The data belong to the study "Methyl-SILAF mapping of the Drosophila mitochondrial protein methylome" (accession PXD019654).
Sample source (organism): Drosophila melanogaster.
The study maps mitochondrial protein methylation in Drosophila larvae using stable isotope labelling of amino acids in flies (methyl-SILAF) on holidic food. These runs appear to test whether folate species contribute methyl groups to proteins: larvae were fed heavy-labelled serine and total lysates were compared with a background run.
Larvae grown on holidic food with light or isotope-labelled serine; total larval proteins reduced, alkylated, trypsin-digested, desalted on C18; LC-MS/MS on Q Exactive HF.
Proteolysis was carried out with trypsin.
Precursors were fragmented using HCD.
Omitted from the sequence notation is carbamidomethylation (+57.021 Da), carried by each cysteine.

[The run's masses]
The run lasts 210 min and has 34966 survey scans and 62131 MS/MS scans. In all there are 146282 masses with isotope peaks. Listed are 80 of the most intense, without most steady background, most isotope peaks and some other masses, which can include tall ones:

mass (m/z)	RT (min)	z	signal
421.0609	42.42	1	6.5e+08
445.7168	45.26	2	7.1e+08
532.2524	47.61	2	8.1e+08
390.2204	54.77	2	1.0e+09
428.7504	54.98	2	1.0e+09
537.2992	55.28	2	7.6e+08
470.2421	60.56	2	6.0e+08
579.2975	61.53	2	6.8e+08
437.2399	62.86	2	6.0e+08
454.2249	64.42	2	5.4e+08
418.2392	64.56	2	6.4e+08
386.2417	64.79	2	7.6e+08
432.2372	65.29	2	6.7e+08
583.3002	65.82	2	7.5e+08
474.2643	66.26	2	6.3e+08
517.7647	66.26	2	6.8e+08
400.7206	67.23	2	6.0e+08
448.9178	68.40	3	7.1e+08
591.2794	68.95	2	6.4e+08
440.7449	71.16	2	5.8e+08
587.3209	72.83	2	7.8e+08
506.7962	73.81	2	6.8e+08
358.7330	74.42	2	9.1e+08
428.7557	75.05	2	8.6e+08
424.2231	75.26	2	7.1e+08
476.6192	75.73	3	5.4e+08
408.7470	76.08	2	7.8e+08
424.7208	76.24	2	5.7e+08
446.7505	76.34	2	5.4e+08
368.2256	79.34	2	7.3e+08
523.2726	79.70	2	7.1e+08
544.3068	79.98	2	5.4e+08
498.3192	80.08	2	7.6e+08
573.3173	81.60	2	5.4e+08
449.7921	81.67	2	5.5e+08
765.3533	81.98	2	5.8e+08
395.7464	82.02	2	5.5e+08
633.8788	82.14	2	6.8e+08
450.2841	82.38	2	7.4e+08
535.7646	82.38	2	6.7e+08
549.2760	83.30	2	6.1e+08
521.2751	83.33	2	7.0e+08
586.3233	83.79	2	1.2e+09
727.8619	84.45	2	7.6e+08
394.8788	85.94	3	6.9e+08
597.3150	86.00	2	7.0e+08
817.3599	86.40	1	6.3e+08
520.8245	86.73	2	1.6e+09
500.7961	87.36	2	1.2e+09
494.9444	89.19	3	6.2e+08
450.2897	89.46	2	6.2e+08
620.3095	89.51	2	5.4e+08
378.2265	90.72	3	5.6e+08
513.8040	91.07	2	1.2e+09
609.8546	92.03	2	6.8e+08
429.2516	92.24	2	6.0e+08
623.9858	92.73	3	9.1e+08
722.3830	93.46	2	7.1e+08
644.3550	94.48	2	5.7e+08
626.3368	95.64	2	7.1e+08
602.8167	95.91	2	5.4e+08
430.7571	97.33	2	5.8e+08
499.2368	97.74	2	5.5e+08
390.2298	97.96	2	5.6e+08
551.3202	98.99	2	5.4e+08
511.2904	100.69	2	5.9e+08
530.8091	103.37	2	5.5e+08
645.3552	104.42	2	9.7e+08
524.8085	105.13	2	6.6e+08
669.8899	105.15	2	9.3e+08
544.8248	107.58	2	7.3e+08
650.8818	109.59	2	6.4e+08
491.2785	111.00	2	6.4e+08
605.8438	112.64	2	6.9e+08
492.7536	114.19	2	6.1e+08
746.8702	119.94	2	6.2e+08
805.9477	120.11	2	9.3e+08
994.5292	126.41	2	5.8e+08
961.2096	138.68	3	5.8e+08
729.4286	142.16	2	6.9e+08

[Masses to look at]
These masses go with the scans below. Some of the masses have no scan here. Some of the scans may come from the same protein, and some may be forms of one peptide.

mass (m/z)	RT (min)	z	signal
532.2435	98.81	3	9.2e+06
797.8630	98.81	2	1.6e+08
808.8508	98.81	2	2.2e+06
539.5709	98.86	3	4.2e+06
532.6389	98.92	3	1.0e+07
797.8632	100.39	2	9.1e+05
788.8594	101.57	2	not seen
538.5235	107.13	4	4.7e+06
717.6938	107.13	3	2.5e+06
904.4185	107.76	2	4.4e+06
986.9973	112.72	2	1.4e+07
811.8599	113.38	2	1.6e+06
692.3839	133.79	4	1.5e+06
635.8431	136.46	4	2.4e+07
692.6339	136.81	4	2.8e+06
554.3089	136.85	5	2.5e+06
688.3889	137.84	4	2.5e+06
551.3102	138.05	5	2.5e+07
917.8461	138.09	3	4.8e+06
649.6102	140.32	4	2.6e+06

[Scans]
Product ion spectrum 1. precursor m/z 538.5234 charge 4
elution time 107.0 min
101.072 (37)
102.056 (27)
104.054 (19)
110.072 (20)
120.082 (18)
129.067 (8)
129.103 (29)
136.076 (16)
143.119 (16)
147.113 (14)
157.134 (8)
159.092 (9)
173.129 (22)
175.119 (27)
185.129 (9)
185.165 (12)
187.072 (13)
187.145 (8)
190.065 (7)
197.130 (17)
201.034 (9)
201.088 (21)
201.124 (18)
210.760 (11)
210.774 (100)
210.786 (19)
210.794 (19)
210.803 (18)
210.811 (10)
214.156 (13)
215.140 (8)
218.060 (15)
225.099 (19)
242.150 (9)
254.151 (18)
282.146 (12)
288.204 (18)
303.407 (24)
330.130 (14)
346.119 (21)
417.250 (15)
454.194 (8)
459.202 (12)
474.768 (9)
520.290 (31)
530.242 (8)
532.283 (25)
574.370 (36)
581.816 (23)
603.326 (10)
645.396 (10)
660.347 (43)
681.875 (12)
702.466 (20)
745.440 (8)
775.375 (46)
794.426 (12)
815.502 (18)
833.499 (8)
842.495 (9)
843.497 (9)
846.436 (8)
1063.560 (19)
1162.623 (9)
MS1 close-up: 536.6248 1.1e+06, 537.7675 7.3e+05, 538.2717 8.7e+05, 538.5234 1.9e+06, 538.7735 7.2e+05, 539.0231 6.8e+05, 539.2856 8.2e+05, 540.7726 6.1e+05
Matched peaks: Q immonium at 101.07; E immonium at 102.06; M immonium at 104.05; y1 at 175.12; a2 at 190.07; b2 at 218.06; int. AEE at 330.13; b3 at 346.12; y7 2+ at 417.25; b4 at 459.20; y8 2+ at 474.77; b5 at 530.24; y9 2+ at 532.28; y5 at 574.37; y10 2+ at 581.82; y12 2+ at 681.88; y6 at 702.47; y7-H2O at 815.50; y7 at 833.50; y15 2+ at 846.44; y9 at 1063.56; y10 at 1162.62
ID: GCQIAEESLVDDMKGKLTR at M+1 - 99%
Source protein: Glutamate dehydrogenase, mitochondrial (Gdh, P54385)

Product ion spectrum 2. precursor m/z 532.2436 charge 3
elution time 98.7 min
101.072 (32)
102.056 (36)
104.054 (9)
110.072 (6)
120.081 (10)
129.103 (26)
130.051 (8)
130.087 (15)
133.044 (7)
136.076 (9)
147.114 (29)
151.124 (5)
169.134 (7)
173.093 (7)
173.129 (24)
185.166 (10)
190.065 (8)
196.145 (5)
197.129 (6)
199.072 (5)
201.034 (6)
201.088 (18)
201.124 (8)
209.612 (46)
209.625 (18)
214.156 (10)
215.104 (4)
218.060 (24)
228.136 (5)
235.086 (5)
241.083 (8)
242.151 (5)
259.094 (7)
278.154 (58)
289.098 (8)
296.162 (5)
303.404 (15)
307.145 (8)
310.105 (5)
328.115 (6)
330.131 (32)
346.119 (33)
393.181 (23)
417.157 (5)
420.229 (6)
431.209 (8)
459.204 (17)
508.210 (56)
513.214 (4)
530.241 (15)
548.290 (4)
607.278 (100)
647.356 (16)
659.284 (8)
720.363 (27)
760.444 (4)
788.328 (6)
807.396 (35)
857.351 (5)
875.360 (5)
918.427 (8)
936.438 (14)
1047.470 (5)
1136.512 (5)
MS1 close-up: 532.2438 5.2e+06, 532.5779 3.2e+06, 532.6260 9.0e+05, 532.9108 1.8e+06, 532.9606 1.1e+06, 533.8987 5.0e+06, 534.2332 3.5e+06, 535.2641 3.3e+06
Matched peaks: Q immonium at 101.07; E immonium at 102.06; M immonium at 104.05; y1-H2O at 129.10; y1-NH3 at 130.09; C(cam) immonium at 133.04; y1 at 147.11; int. AE-CO at 173.09; int. SL-CO at 173.13; a2 at 190.07; int. AE at 201.09; int. SL at 201.12; int. QI-CO at 214.16; int. VD at 215.10; b2 at 218.06; int. EE-H2O at 241.08; int. QI at 242.15; int. EE at 259.09; y2 at 278.15; int. CQ at 289.10; int. AEE at 330.13; b3 at 346.12; y3 at 393.18; a4 at 431.21; b4 at 459.20; y4 at 508.21; b5-NH3 at 513.21; b5 at 530.24; y5 at 607.28; b6 at 659.28; y6 at 720.36; b7 at 788.33; y7 at 807.40; b8-H2O at 857.35; b8 at 875.36; y8-H2O at 918.43; y8 at 936.44; y9-H2O at 1047.47; y10 at 1136.51
ID: GCQIAEESLVDDMK - 99%
Source protein: Glutamate dehydrogenase, mitochondrial (Gdh, P54385)

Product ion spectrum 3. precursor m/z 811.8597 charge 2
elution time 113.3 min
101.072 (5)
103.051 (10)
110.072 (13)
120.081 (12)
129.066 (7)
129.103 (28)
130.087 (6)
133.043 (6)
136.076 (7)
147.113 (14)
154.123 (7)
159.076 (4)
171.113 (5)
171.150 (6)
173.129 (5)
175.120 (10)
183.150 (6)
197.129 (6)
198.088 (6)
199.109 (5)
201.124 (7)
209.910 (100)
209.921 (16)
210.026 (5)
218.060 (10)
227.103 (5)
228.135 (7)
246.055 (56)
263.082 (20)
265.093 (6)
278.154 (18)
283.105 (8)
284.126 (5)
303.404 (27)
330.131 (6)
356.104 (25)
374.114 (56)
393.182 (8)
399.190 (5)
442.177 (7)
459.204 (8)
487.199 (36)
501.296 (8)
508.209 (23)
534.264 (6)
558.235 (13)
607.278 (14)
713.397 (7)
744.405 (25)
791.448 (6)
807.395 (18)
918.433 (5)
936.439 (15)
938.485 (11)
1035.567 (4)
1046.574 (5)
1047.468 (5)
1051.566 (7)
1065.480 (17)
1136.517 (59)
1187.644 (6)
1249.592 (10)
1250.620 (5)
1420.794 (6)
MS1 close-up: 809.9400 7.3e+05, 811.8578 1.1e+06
Relative to scan 2, the neutral mass is about 28.00 Da heavier. Shared peaks include that scan's y1, y2, y3, y4, y5, y7, y8 and y10. Shifted by that mass: scan 2's b2 to 246.06, b3 to 374.11, b4 to 487.20, b5 to 558.24.
Matched peaks: Q immonium at 101.07; y1-H2O at 129.10; y1-NH3 at 130.09; C(cam) immonium at 133.04; y1 at 147.11; int. SL-CO at 173.13; int. SL at 201.12; a2 at 218.06; b2 at 246.06; y2 at 278.15; int. AEE at 330.13; b3-H2O at 356.10; b3 at 374.11; y3 at 393.18; a4 at 459.20; b4 at 487.20; y4 at 508.21; b5 at 558.24; y5 at 607.28; y7 at 807.40; y8-H2O at 918.43; y8 at 936.44; y9-H2O at 1047.47; y9 at 1065.48; y10 at 1136.52; y11 at 1249.59
ID: (+27.99)-GCQIAEESLVDDMK - 90%
Source protein: Glutamate dehydrogenase, mitochondrial (Gdh, P54385)

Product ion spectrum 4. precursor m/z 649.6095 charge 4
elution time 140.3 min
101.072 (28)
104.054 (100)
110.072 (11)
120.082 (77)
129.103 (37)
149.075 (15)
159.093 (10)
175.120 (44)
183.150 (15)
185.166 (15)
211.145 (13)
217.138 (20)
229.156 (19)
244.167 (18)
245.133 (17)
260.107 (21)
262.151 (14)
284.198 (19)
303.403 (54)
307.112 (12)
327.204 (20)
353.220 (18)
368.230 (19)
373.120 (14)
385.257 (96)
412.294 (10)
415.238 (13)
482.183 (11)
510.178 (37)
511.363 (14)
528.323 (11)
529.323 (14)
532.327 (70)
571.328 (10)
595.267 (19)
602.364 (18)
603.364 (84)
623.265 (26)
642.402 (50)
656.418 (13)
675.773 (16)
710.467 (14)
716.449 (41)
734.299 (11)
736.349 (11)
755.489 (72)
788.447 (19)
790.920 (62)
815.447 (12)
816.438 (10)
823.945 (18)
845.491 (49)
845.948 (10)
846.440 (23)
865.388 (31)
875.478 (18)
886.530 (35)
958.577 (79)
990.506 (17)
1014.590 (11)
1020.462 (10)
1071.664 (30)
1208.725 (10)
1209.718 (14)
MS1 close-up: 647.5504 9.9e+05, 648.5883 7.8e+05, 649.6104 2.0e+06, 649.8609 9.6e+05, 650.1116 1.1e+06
Matched peaks: Q immonium at 101.07; M immonium at 104.05; H immonium at 110.07; F immonium at 120.08; y1 at 175.12; b2-NH3 at 211.15; int. LM-CO at 217.14; int. LM at 245.13; int. MQ at 260.11; int. GIL at 284.20; y3-NH3 at 368.23; int. PCD at 373.12; y3 at 385.26; int. KGIL at 412.29; int. GILM at 415.24; int. PCDH at 510.18; b5 at 511.36; y4 at 532.33; y5 at 603.36; int. PCDHI at 623.27; b6 at 642.40; y6 at 716.45; int. PCDHII at 736.35; b7 at 755.49; y13 2+ at 790.92; y7 at 845.49; y14-H2O 2+ at 845.95; y14-NH3 2+ at 846.44; b8 at 886.53; y8 at 958.58; b9 at 1014.59; y9 at 1071.66; y10 at 1208.73; y10 iso1 at 1209.72
ID: VKGILMLMQPCDHIIEIAFPLR at M+1 - 98%
Source protein: Glutamate dehydrogenase, mitochondrial (Gdh, P54385)

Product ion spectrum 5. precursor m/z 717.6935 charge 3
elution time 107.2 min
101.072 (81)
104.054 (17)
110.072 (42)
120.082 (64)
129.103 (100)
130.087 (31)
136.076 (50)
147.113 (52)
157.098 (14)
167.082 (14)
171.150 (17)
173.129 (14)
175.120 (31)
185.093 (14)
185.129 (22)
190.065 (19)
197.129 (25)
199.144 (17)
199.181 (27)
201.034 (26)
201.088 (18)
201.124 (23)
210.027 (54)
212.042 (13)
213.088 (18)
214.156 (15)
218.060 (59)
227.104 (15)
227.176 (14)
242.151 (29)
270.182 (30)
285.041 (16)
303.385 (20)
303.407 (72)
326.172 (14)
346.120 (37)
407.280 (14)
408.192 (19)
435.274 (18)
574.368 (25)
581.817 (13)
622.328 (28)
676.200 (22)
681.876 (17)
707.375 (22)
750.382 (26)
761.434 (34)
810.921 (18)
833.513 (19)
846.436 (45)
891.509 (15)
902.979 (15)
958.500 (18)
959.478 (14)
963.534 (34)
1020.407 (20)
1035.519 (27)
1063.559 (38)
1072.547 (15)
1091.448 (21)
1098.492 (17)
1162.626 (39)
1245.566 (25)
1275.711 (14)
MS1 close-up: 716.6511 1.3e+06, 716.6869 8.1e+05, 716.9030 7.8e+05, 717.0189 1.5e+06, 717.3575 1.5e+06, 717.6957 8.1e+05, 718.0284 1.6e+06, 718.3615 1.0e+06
Matched peaks: Q immonium at 101.07; M immonium at 104.05; y1 at 175.12; a2 at 190.07; b2 at 218.06; b3 at 346.12; y5 at 574.37; y10 2+ at 581.82; y12 2+ at 681.88; y14 2+ at 810.92; y7 at 833.51; y15 2+ at 846.44; y16 2+ at 902.98; y17-NH3 2+ at 958.50; y9 at 1063.56; y10 at 1162.63; y11 at 1275.71
ID: GCQIAEESLVDDMKGKLTR at M+1 - 99%
Source protein: Glutamate dehydrogenase, mitochondrial (Gdh, P54385)

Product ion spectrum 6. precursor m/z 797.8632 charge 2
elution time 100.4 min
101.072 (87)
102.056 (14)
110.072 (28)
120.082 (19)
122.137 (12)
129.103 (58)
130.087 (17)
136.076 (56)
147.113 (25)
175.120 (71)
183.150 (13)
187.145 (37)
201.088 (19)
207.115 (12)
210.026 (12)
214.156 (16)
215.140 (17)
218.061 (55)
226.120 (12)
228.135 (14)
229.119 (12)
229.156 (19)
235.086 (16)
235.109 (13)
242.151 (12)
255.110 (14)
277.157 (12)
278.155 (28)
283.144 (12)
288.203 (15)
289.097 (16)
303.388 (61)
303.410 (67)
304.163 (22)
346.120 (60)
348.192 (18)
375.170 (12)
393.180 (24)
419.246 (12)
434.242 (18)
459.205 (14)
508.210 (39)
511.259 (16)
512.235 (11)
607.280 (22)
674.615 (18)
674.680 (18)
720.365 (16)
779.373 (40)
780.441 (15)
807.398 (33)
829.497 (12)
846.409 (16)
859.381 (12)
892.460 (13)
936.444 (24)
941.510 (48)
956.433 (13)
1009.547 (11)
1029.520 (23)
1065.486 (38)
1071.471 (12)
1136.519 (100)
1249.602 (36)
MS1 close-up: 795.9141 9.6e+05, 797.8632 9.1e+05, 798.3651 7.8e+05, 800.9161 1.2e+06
Same neutral mass as scan 2, in a different charge state, but 2 min later. The peaks in common include scan 2's y2, y3, y4, y5, y6, y7, y8 and y10.
Matched peaks: Q immonium at 101.07; E immonium at 102.06; y1-H2O at 129.10; y1-NH3 at 130.09; y1 at 147.11; b2 at 218.06; y2 at 278.16; b3 at 346.12; y3-H2O at 375.17; y3 at 393.18; b4 at 459.21; y4 at 508.21; b5-H2O at 512.24; y5 at 607.28; y6 at 720.37; y7 at 807.40; y8 at 936.44; y9 at 1065.49; y10 at 1136.52; y11 at 1249.60
ID: GCQIAEESLVDDMK - 99%
Source protein: Glutamate dehydrogenase, mitochondrial (Gdh, P54385)

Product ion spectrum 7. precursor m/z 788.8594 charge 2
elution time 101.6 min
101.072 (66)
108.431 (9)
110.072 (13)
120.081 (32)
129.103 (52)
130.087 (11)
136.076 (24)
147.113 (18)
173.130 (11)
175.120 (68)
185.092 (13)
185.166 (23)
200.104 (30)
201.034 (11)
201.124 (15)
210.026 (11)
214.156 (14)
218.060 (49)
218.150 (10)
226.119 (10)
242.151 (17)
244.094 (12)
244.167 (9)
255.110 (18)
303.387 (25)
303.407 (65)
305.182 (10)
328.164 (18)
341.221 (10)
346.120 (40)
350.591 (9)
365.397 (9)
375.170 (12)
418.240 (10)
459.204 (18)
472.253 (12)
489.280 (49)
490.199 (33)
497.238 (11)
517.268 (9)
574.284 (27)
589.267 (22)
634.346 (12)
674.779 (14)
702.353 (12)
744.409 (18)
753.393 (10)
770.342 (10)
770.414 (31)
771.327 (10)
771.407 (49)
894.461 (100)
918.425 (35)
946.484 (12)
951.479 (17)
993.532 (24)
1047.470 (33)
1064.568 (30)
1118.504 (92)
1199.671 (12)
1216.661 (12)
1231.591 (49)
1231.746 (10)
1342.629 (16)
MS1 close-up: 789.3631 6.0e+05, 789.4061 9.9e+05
Relative to scan 2, this peptide measures about 18.00 Da lighter. The peaks in common include that scan's b2, b3, b4 and y1. Shifted by that mass: scan 2's y3 to 375.17, y4 to 490.20, y5 to 589.27, y6 to 702.35, y8 to 918.43.
Matched peaks: Q immonium at 101.07; y1-H2O at 129.10; y1-NH3 at 130.09; y1 at 147.11; b2 at 218.06; b3 at 346.12; y3 at 375.17; b4 at 459.20; y4 at 490.20; y5 at 589.27; y6 at 702.35; y8 at 918.43; y9 at 1047.47; y10 at 1118.50; y11 at 1231.59; y12-NH3 at 1342.63
ID: GCQIAEESLVDD(-18.01)MK - 85%
Source protein: Glutamate dehydrogenase, mitochondrial (Gdh, P54385)

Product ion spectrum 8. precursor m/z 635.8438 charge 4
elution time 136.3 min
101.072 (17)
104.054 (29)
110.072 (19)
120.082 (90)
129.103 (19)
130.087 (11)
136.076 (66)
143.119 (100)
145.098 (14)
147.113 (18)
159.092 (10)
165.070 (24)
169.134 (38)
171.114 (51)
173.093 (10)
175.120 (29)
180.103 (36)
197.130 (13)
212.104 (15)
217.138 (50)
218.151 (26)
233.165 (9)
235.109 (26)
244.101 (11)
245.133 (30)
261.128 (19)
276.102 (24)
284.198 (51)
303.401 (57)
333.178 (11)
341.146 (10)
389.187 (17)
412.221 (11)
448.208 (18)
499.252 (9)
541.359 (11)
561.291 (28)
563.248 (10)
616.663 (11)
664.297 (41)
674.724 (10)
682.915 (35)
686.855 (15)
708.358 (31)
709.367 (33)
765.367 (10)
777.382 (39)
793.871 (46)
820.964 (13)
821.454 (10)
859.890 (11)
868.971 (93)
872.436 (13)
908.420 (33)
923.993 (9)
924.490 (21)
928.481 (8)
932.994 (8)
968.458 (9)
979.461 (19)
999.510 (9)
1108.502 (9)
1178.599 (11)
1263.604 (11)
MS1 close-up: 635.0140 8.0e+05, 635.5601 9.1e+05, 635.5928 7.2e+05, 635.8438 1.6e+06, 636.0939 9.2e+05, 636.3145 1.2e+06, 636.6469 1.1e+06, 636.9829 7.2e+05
Matched peaks: Q immonium at 101.07; M immonium at 104.05; H immonium at 110.07; F immonium at 120.08; a2 at 143.12; b2 at 171.11; y1 at 175.12; b3 at 284.20; int. LM(+15.99)Q at 389.19; y4 at 541.36; y11 2+ at 682.92; y14 2+ at 868.97; y15-H2O 2+ at 923.99; y15-NH3 2+ at 924.49; y15 2+ at 932.99
ID: GILMLM(+15.99)QPCDHIIEIAFPLRR at M+1 - 70%; or GILM(+15.99)LMQPCDHIIEIAFPLRR at M+1 - 20%
Too few site-determining ions to place the modification firmly.
Source protein: Glutamate dehydrogenase, mitochondrial (Gdh, P54385)

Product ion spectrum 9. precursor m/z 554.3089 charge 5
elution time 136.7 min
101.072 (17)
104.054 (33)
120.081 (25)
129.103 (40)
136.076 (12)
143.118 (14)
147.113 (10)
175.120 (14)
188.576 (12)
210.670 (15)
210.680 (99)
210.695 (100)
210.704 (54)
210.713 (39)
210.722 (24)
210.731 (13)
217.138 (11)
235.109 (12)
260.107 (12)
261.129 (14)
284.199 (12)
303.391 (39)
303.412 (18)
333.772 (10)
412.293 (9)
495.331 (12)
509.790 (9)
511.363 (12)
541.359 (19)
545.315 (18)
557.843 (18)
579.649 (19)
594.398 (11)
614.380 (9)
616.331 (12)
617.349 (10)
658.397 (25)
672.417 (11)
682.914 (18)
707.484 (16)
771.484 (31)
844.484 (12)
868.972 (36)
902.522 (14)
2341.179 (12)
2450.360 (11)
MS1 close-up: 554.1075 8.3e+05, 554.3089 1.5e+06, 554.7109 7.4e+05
Matched peaks: Q immonium at 101.07; M immonium at 104.05; F immonium at 120.08; y1 at 175.12; int. GIL at 284.20; int. KGIL at 412.29; b5 at 511.36; y4 at 541.36; y9 2+ at 557.84; y14 3+ at 579.65; b6-CH4SO at 594.40; y10 2+ at 614.38; b6 at 658.40; y11 2+ at 682.91; b7-CH4SO at 707.48; b7 at 771.48; y14 2+ at 868.97; b8 at 902.52
ID: VKGILM(+15.99)LMQPCDHIIEIAFPLRR at M+1 - 90%
Source protein: Glutamate dehydrogenase, mitochondrial (Gdh, P54385)

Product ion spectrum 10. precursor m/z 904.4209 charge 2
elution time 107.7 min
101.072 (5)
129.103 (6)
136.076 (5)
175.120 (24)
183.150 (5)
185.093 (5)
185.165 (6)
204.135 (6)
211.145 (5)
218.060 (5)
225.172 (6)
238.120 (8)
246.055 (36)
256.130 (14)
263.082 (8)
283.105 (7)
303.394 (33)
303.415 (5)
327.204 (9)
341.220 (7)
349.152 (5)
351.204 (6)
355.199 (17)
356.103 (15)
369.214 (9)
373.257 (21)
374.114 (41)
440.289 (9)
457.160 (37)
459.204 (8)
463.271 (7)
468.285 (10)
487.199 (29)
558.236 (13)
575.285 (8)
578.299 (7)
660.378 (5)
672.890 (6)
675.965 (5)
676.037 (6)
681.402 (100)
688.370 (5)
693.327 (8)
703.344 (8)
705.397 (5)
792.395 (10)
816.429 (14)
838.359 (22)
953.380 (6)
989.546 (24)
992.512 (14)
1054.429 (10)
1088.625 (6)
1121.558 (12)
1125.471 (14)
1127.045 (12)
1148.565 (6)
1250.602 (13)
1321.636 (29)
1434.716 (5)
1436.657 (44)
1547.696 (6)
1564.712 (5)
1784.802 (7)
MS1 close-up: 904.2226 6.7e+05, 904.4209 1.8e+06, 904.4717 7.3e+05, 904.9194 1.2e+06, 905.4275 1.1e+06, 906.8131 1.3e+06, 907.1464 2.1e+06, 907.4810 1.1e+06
Relative to scan 3, the neutral mass is about 185.12 Da heavier. Shared peaks include scan 3's b2, b3, b4 and b5. Shifted by that mass: scan 3's y2 to 463.27 (y4 here), y3 to 578.30 (y5 here), y4 to 693.33 (y6 here), y5 to 792.40 (y7 here), y7 to 992.51 (y9 here).
Matched peaks: Q immonium at 101.07; y1-H2O at 129.10; y2 at 204.14; a2 at 218.06; b2 at 246.06; b3-H2O at 356.10; b3 at 374.11; a4 at 459.20; y4 at 463.27; b4 at 487.20; b5 at 558.24; y5 at 578.30; y6 at 693.33; y7 at 792.40; y9 at 992.51; y10 at 1121.56; y11 at 1250.60; y12 at 1321.64; y13 at 1434.72
ID: (+27.99)-GCQIAEESLVDDMKGK - 85%
Source protein: Glutamate dehydrogenase, mitochondrial (Gdh, P54385)

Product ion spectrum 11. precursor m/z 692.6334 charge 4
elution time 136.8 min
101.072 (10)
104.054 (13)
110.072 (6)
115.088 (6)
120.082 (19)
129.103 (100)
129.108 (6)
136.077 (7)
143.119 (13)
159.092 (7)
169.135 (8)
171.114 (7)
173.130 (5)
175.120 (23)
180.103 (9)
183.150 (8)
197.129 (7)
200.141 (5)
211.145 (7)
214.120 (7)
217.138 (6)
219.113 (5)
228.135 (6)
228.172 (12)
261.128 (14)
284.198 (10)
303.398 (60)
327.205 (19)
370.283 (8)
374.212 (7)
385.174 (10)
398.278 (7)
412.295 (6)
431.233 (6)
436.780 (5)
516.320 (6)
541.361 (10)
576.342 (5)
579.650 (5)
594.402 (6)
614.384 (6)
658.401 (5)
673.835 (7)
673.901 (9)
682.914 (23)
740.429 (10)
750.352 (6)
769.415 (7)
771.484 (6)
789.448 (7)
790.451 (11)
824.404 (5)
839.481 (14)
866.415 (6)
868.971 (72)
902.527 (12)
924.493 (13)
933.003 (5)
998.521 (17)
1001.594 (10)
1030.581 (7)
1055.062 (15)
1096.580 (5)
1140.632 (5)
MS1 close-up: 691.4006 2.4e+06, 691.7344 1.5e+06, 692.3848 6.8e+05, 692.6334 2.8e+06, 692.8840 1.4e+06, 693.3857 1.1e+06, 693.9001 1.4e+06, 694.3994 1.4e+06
Matched peaks: Q immonium at 101.07; M immonium at 104.05; H immonium at 110.07; F immonium at 120.08; int. GI-CO at 143.12; int. GI at 171.11; y1 at 175.12; b2-NH3 at 211.15; int. AF at 219.11; b2 at 228.17; int. LM(+15.99) at 261.13; int. GIL at 284.20; a4 at 370.28; int. ILM(+15.99) at 374.21; b4 at 398.28; int. KGIL at 412.30; int. GILM(+15.99) at 431.23; y7 2+ at 436.78; y4 at 541.36; y14 3+ at 579.65; b6-CH4SO at 594.40; y10 2+ at 614.38; b6 at 658.40; y11 2+ at 682.91; y12 2+ at 740.43; b7 at 771.48; y14 2+ at 868.97; b8 at 902.53; y15-NH3 2+ at 924.49; y15 2+ at 933.00; y16 2+ at 998.52; y8 at 1001.59; b9 at 1030.58; y17 2+ at 1055.06
ID: VKGILM(+15.99)LMQPCDHIIEIAFPLRR at M+1 - 99%
Source protein: Glutamate dehydrogenase, mitochondrial (Gdh, P54385)

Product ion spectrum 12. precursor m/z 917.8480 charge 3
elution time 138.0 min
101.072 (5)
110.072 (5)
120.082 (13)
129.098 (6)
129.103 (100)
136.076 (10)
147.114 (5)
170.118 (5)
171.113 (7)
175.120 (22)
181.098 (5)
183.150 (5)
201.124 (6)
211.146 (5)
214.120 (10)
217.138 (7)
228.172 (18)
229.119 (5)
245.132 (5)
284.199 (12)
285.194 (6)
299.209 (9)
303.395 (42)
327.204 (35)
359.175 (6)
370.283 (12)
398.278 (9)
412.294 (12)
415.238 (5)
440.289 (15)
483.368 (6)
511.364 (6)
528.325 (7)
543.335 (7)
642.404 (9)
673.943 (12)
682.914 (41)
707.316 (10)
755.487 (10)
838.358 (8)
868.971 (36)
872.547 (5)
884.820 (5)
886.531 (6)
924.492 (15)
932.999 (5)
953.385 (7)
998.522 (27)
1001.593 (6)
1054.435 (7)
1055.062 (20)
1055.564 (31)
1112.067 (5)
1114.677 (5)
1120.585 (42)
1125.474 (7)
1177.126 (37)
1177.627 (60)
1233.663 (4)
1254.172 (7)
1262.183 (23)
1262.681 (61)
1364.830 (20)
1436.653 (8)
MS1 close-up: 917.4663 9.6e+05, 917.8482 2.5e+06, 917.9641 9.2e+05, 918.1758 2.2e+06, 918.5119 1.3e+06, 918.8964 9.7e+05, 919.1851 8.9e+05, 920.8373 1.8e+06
Matched peaks: Q immonium at 101.07; H immonium at 110.07; F immonium at 120.08; int. GI at 171.11; y1 at 175.12; b2-NH3 at 211.15; int. LM-CO at 217.14; b2 at 228.17; int. LM at 245.13; int. GIL at 284.20; b3 at 285.19; int. KGI at 299.21; a4 at 370.28; b4 at 398.28; int. KGIL at 412.29; int. GILM at 415.24; a5 at 483.37; b5 at 511.36; b6 at 642.40; y11 2+ at 682.91; b7 at 755.49; y14 2+ at 868.97; y7 at 872.55; b8 at 886.53; y15-NH3 2+ at 924.49; y15 2+ at 933.00; y16 2+ at 998.52; y8 at 1001.59; y17 2+ at 1055.06; y17 2+ iso1 at 1055.56; y18-NH3 2+ at 1112.07; y9 at 1114.68; y18 2+ at 1120.59; y19 2+ at 1177.13; y19 2+ iso1 at 1177.63; y20 2+ at 1233.66; y21 2+ at 1262.18; y21 2+ iso1 at 1262.68; y11 at 1364.83
ID: VKGILMLMQPCDHIIEIAFPLRR at M+1 - 99%
Source protein: Glutamate dehydrogenase, mitochondrial (Gdh, P54385)

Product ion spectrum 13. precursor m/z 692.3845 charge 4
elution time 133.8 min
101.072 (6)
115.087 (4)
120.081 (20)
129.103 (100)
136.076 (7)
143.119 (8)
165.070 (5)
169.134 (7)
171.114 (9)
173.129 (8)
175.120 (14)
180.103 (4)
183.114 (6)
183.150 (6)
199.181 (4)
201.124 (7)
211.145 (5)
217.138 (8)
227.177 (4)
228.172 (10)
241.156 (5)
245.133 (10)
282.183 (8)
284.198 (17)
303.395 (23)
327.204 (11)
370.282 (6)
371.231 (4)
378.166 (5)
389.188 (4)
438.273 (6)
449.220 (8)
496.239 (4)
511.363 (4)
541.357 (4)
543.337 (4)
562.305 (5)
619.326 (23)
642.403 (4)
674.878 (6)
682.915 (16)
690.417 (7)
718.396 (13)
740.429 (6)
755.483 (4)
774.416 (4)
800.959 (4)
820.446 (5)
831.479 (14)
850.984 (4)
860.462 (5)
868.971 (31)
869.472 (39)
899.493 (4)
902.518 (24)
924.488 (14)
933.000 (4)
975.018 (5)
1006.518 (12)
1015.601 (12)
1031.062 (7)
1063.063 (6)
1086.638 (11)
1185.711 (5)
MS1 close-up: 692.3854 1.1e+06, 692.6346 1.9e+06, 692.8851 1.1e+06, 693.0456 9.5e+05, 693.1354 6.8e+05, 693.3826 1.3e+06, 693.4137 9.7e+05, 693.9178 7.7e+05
Matched peaks: Q immonium at 101.07; F immonium at 120.08; y1 at 175.12; b2-NH3 at 211.15; b2 at 228.17; int. GIL at 284.20; int. LM(+15.99)Q at 389.19; b5 at 511.36; y4 at 541.36; b6 at 642.40; y11 2+ at 682.92; y12 2+ at 740.43; b7 at 755.48; y13 2+ at 820.45; y14-NH3 2+ at 860.46; y14 2+ at 868.97; y14 2+ iso1 at 869.47; b8 at 902.52; y15-NH3 2+ at 924.49; y15 2+ at 933.00; y16 2+ at 1006.52; y17-CH4SO 2+ at 1031.06; y17 2+ at 1063.06
ID: VKGILMLM(+15.99)QPCDHIIEIAFPLRR - 99%
Source protein: Glutamate dehydrogenase, mitochondrial (Gdh, P54385)

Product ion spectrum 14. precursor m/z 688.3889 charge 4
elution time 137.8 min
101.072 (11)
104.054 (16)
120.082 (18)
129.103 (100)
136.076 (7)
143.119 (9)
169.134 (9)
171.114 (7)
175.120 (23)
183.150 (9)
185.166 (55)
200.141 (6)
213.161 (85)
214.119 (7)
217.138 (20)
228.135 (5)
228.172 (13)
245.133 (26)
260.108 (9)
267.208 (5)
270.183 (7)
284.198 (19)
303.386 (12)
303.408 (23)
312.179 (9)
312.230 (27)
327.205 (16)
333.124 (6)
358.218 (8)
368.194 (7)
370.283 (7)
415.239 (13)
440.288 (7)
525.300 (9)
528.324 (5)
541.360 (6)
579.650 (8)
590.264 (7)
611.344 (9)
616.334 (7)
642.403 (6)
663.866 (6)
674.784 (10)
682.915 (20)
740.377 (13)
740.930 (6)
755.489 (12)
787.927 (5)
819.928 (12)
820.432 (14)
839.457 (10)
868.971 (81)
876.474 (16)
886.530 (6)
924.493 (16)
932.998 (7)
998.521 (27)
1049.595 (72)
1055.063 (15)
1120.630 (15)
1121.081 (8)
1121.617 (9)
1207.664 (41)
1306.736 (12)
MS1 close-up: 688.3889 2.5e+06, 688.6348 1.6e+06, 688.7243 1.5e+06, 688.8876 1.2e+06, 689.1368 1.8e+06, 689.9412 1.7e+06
Against scan 13, this peptide measures about 15.98 Da lighter. Shared peaks include that scan's b2, b6, b7, y1, y4, y11 2+, y14 2+ and y15 2+. Moved by the same mass, divided by the ion's charge: scan 13's b8 to 886.53, y16 2+ to 998.52, y17 2+ to 1055.06.
Matched peaks: Q immonium at 101.07; M immonium at 104.05; F immonium at 120.08; y1 at 175.12; b2 at 228.17; int. GIL at 284.20; int. ILM at 358.22; int. GILM at 415.24; y4 at 541.36; y14 3+ at 579.65; b6 at 642.40; y11 2+ at 682.92; b7 at 755.49; y14 2+ at 868.97; b8 at 886.53; y15-NH3 2+ at 924.49; y15 2+ at 933.00; y16 2+ at 998.52; y17 2+ at 1055.06
ID: VKGILMLMQPCDHIIEIAFPLRR - 90%
Source protein: Glutamate dehydrogenase, mitochondrial (Gdh, P54385)

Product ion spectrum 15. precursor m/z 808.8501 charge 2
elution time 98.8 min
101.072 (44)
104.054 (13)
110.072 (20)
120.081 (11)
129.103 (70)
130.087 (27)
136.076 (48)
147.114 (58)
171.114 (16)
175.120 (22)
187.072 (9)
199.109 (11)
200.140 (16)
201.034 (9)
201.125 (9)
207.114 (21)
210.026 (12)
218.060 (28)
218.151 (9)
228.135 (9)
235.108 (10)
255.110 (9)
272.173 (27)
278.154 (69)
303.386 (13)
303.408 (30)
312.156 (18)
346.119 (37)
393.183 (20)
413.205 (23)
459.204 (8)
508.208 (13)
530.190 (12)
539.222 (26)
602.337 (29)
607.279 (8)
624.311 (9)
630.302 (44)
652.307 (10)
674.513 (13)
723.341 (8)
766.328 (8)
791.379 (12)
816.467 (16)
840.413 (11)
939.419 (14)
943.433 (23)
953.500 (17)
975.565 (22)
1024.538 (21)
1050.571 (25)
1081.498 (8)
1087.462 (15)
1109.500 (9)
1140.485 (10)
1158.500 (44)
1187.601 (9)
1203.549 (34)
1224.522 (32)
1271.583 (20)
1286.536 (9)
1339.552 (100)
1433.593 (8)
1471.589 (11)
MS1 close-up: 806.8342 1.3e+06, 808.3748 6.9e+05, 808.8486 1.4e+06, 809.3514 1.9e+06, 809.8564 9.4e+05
Against scan 6, the neutral mass is about 21.97 Da heavier. Shared peaks include scan 6's b2, b3, b4, y1, y2, y3, y4 and y5. Shifted by that mass: scan 6's y9 to 1087.46, y10 to 1158.50, y11 to 1271.58.
Matched peaks: Q immonium at 101.07; M immonium at 104.05; y1-H2O at 129.10; y1-NH3 at 130.09; y1 at 147.11; b2 at 218.06; y2 at 278.15; b3 at 346.12; y3 at 393.18; b4 at 459.20; y4 at 508.21; y5 at 607.28; a10 at 1081.50; y9 at 1087.46; b10 at 1109.50; y10-H2O at 1140.49; y10 at 1158.50; b11 at 1224.52; y11 at 1271.58; b12 at 1339.55
ID: GCQIAEESLVDDMK with a sodium ion in place of a proton (+21.982 Da); the site is not settled - 90%
Source protein: Glutamate dehydrogenase, mitochondrial (Gdh, P54385)

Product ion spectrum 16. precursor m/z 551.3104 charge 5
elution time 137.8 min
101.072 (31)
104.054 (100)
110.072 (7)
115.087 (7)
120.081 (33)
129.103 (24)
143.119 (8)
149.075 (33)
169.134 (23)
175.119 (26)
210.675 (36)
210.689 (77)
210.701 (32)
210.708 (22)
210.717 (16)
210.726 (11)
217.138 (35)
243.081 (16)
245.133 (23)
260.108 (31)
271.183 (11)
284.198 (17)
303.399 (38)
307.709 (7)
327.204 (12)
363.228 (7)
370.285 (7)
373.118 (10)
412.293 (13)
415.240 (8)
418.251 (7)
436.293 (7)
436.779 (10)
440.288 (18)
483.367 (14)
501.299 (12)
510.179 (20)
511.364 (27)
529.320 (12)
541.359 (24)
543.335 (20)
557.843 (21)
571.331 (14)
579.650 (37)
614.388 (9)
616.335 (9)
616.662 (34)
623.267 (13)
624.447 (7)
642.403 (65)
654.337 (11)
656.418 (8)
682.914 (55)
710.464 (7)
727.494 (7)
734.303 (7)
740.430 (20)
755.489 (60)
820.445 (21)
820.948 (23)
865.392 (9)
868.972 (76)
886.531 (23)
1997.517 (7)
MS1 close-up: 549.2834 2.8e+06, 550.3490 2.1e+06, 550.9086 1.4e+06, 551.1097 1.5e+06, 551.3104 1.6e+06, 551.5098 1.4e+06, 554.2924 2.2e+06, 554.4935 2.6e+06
Matched peaks: Q immonium at 101.07; M immonium at 104.05; H immonium at 110.07; F immonium at 120.08; y1 at 175.12; int. LM-CO at 217.14; int. LM at 245.13; int. MQ at 260.11; y4 2+ at 271.18; int. GIL at 284.20; int. PCD at 373.12; int. KGIL at 412.29; int. GILM at 415.24; y7 2+ at 436.78; a5 at 483.37; y8 2+ at 501.30; int. PCDH at 510.18; b5 at 511.36; y4 at 541.36; y9 2+ at 557.84; y14 3+ at 579.65; y10 2+ at 614.39; int. PCDHI at 623.27; b6 at 642.40; y11 2+ at 682.91; a7 at 727.49; y12 2+ at 740.43; b7 at 755.49; y13 2+ at 820.45; y13 2+ iso1 at 820.95; y14 2+ at 868.97; b8 at 886.53
ID: VKGILMLMQPCDHIIEIAFPLRR at M+2 - 98%
Source protein: Glutamate dehydrogenase, mitochondrial (Gdh, P54385)

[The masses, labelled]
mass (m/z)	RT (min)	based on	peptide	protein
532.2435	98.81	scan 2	GCQIAEESLVDDMK	Gdh
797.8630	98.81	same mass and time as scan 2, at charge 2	GCQIAEESLVDDMK	Gdh
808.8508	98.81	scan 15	GCQIAEESLVDDMK + a sodium ion in place of a proton (+21.982 Da) (site open)	Gdh
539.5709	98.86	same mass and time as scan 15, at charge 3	GCQIAEESLVDDMK and a sodium ion in place of a proton (+21.982 Da), position not fixed by the fragments	Gdh
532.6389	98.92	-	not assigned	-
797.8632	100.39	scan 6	GCQIAEESLVDDMK	Gdh
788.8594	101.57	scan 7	GCQIAEESLVDD(-18.01)MK	Gdh
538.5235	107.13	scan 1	GCQIAEESLVDDMKGKLTR at M+1	Gdh
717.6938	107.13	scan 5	GCQIAEESLVDDMKGKLTR at M+1	Gdh
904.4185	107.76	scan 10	(+27.99)-GCQIAEESLVDDMKGK	Gdh
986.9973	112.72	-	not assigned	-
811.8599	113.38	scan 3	(+27.99)-GCQIAEESLVDDMK	Gdh
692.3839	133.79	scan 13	VKGILMLM(+15.99)QPCDHIIEIAFPLRR	Gdh
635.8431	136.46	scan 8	GILMLM(+15.99)QPCDHIIEIAFPLRR at M+1 (site uncertain)	Gdh
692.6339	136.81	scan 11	VKGILM(+15.99)LMQPCDHIIEIAFPLRR at M+1	Gdh
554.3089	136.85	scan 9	VKGILM(+15.99)LMQPCDHIIEIAFPLRR at M+1	Gdh
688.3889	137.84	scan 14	VKGILMLMQPCDHIIEIAFPLRR	Gdh
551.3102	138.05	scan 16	VKGILMLMQPCDHIIEIAFPLRR at M+2	Gdh
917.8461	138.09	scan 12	VKGILMLMQPCDHIIEIAFPLRR at M+1	Gdh
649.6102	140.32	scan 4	VKGILMLMQPCDHIIEIAFPLR at M+1	Gdh

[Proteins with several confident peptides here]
- Scans 1, 2, 3, 4, 5, 6, 7, 8, 9, 10, 11, 12, 13, 14, 15 and 16: 6 peptides of Glutamate dehydrogenase, mitochondrial (Gdh, P54385). These scans cover residues 68-86 and 93-115 of its 562 residues.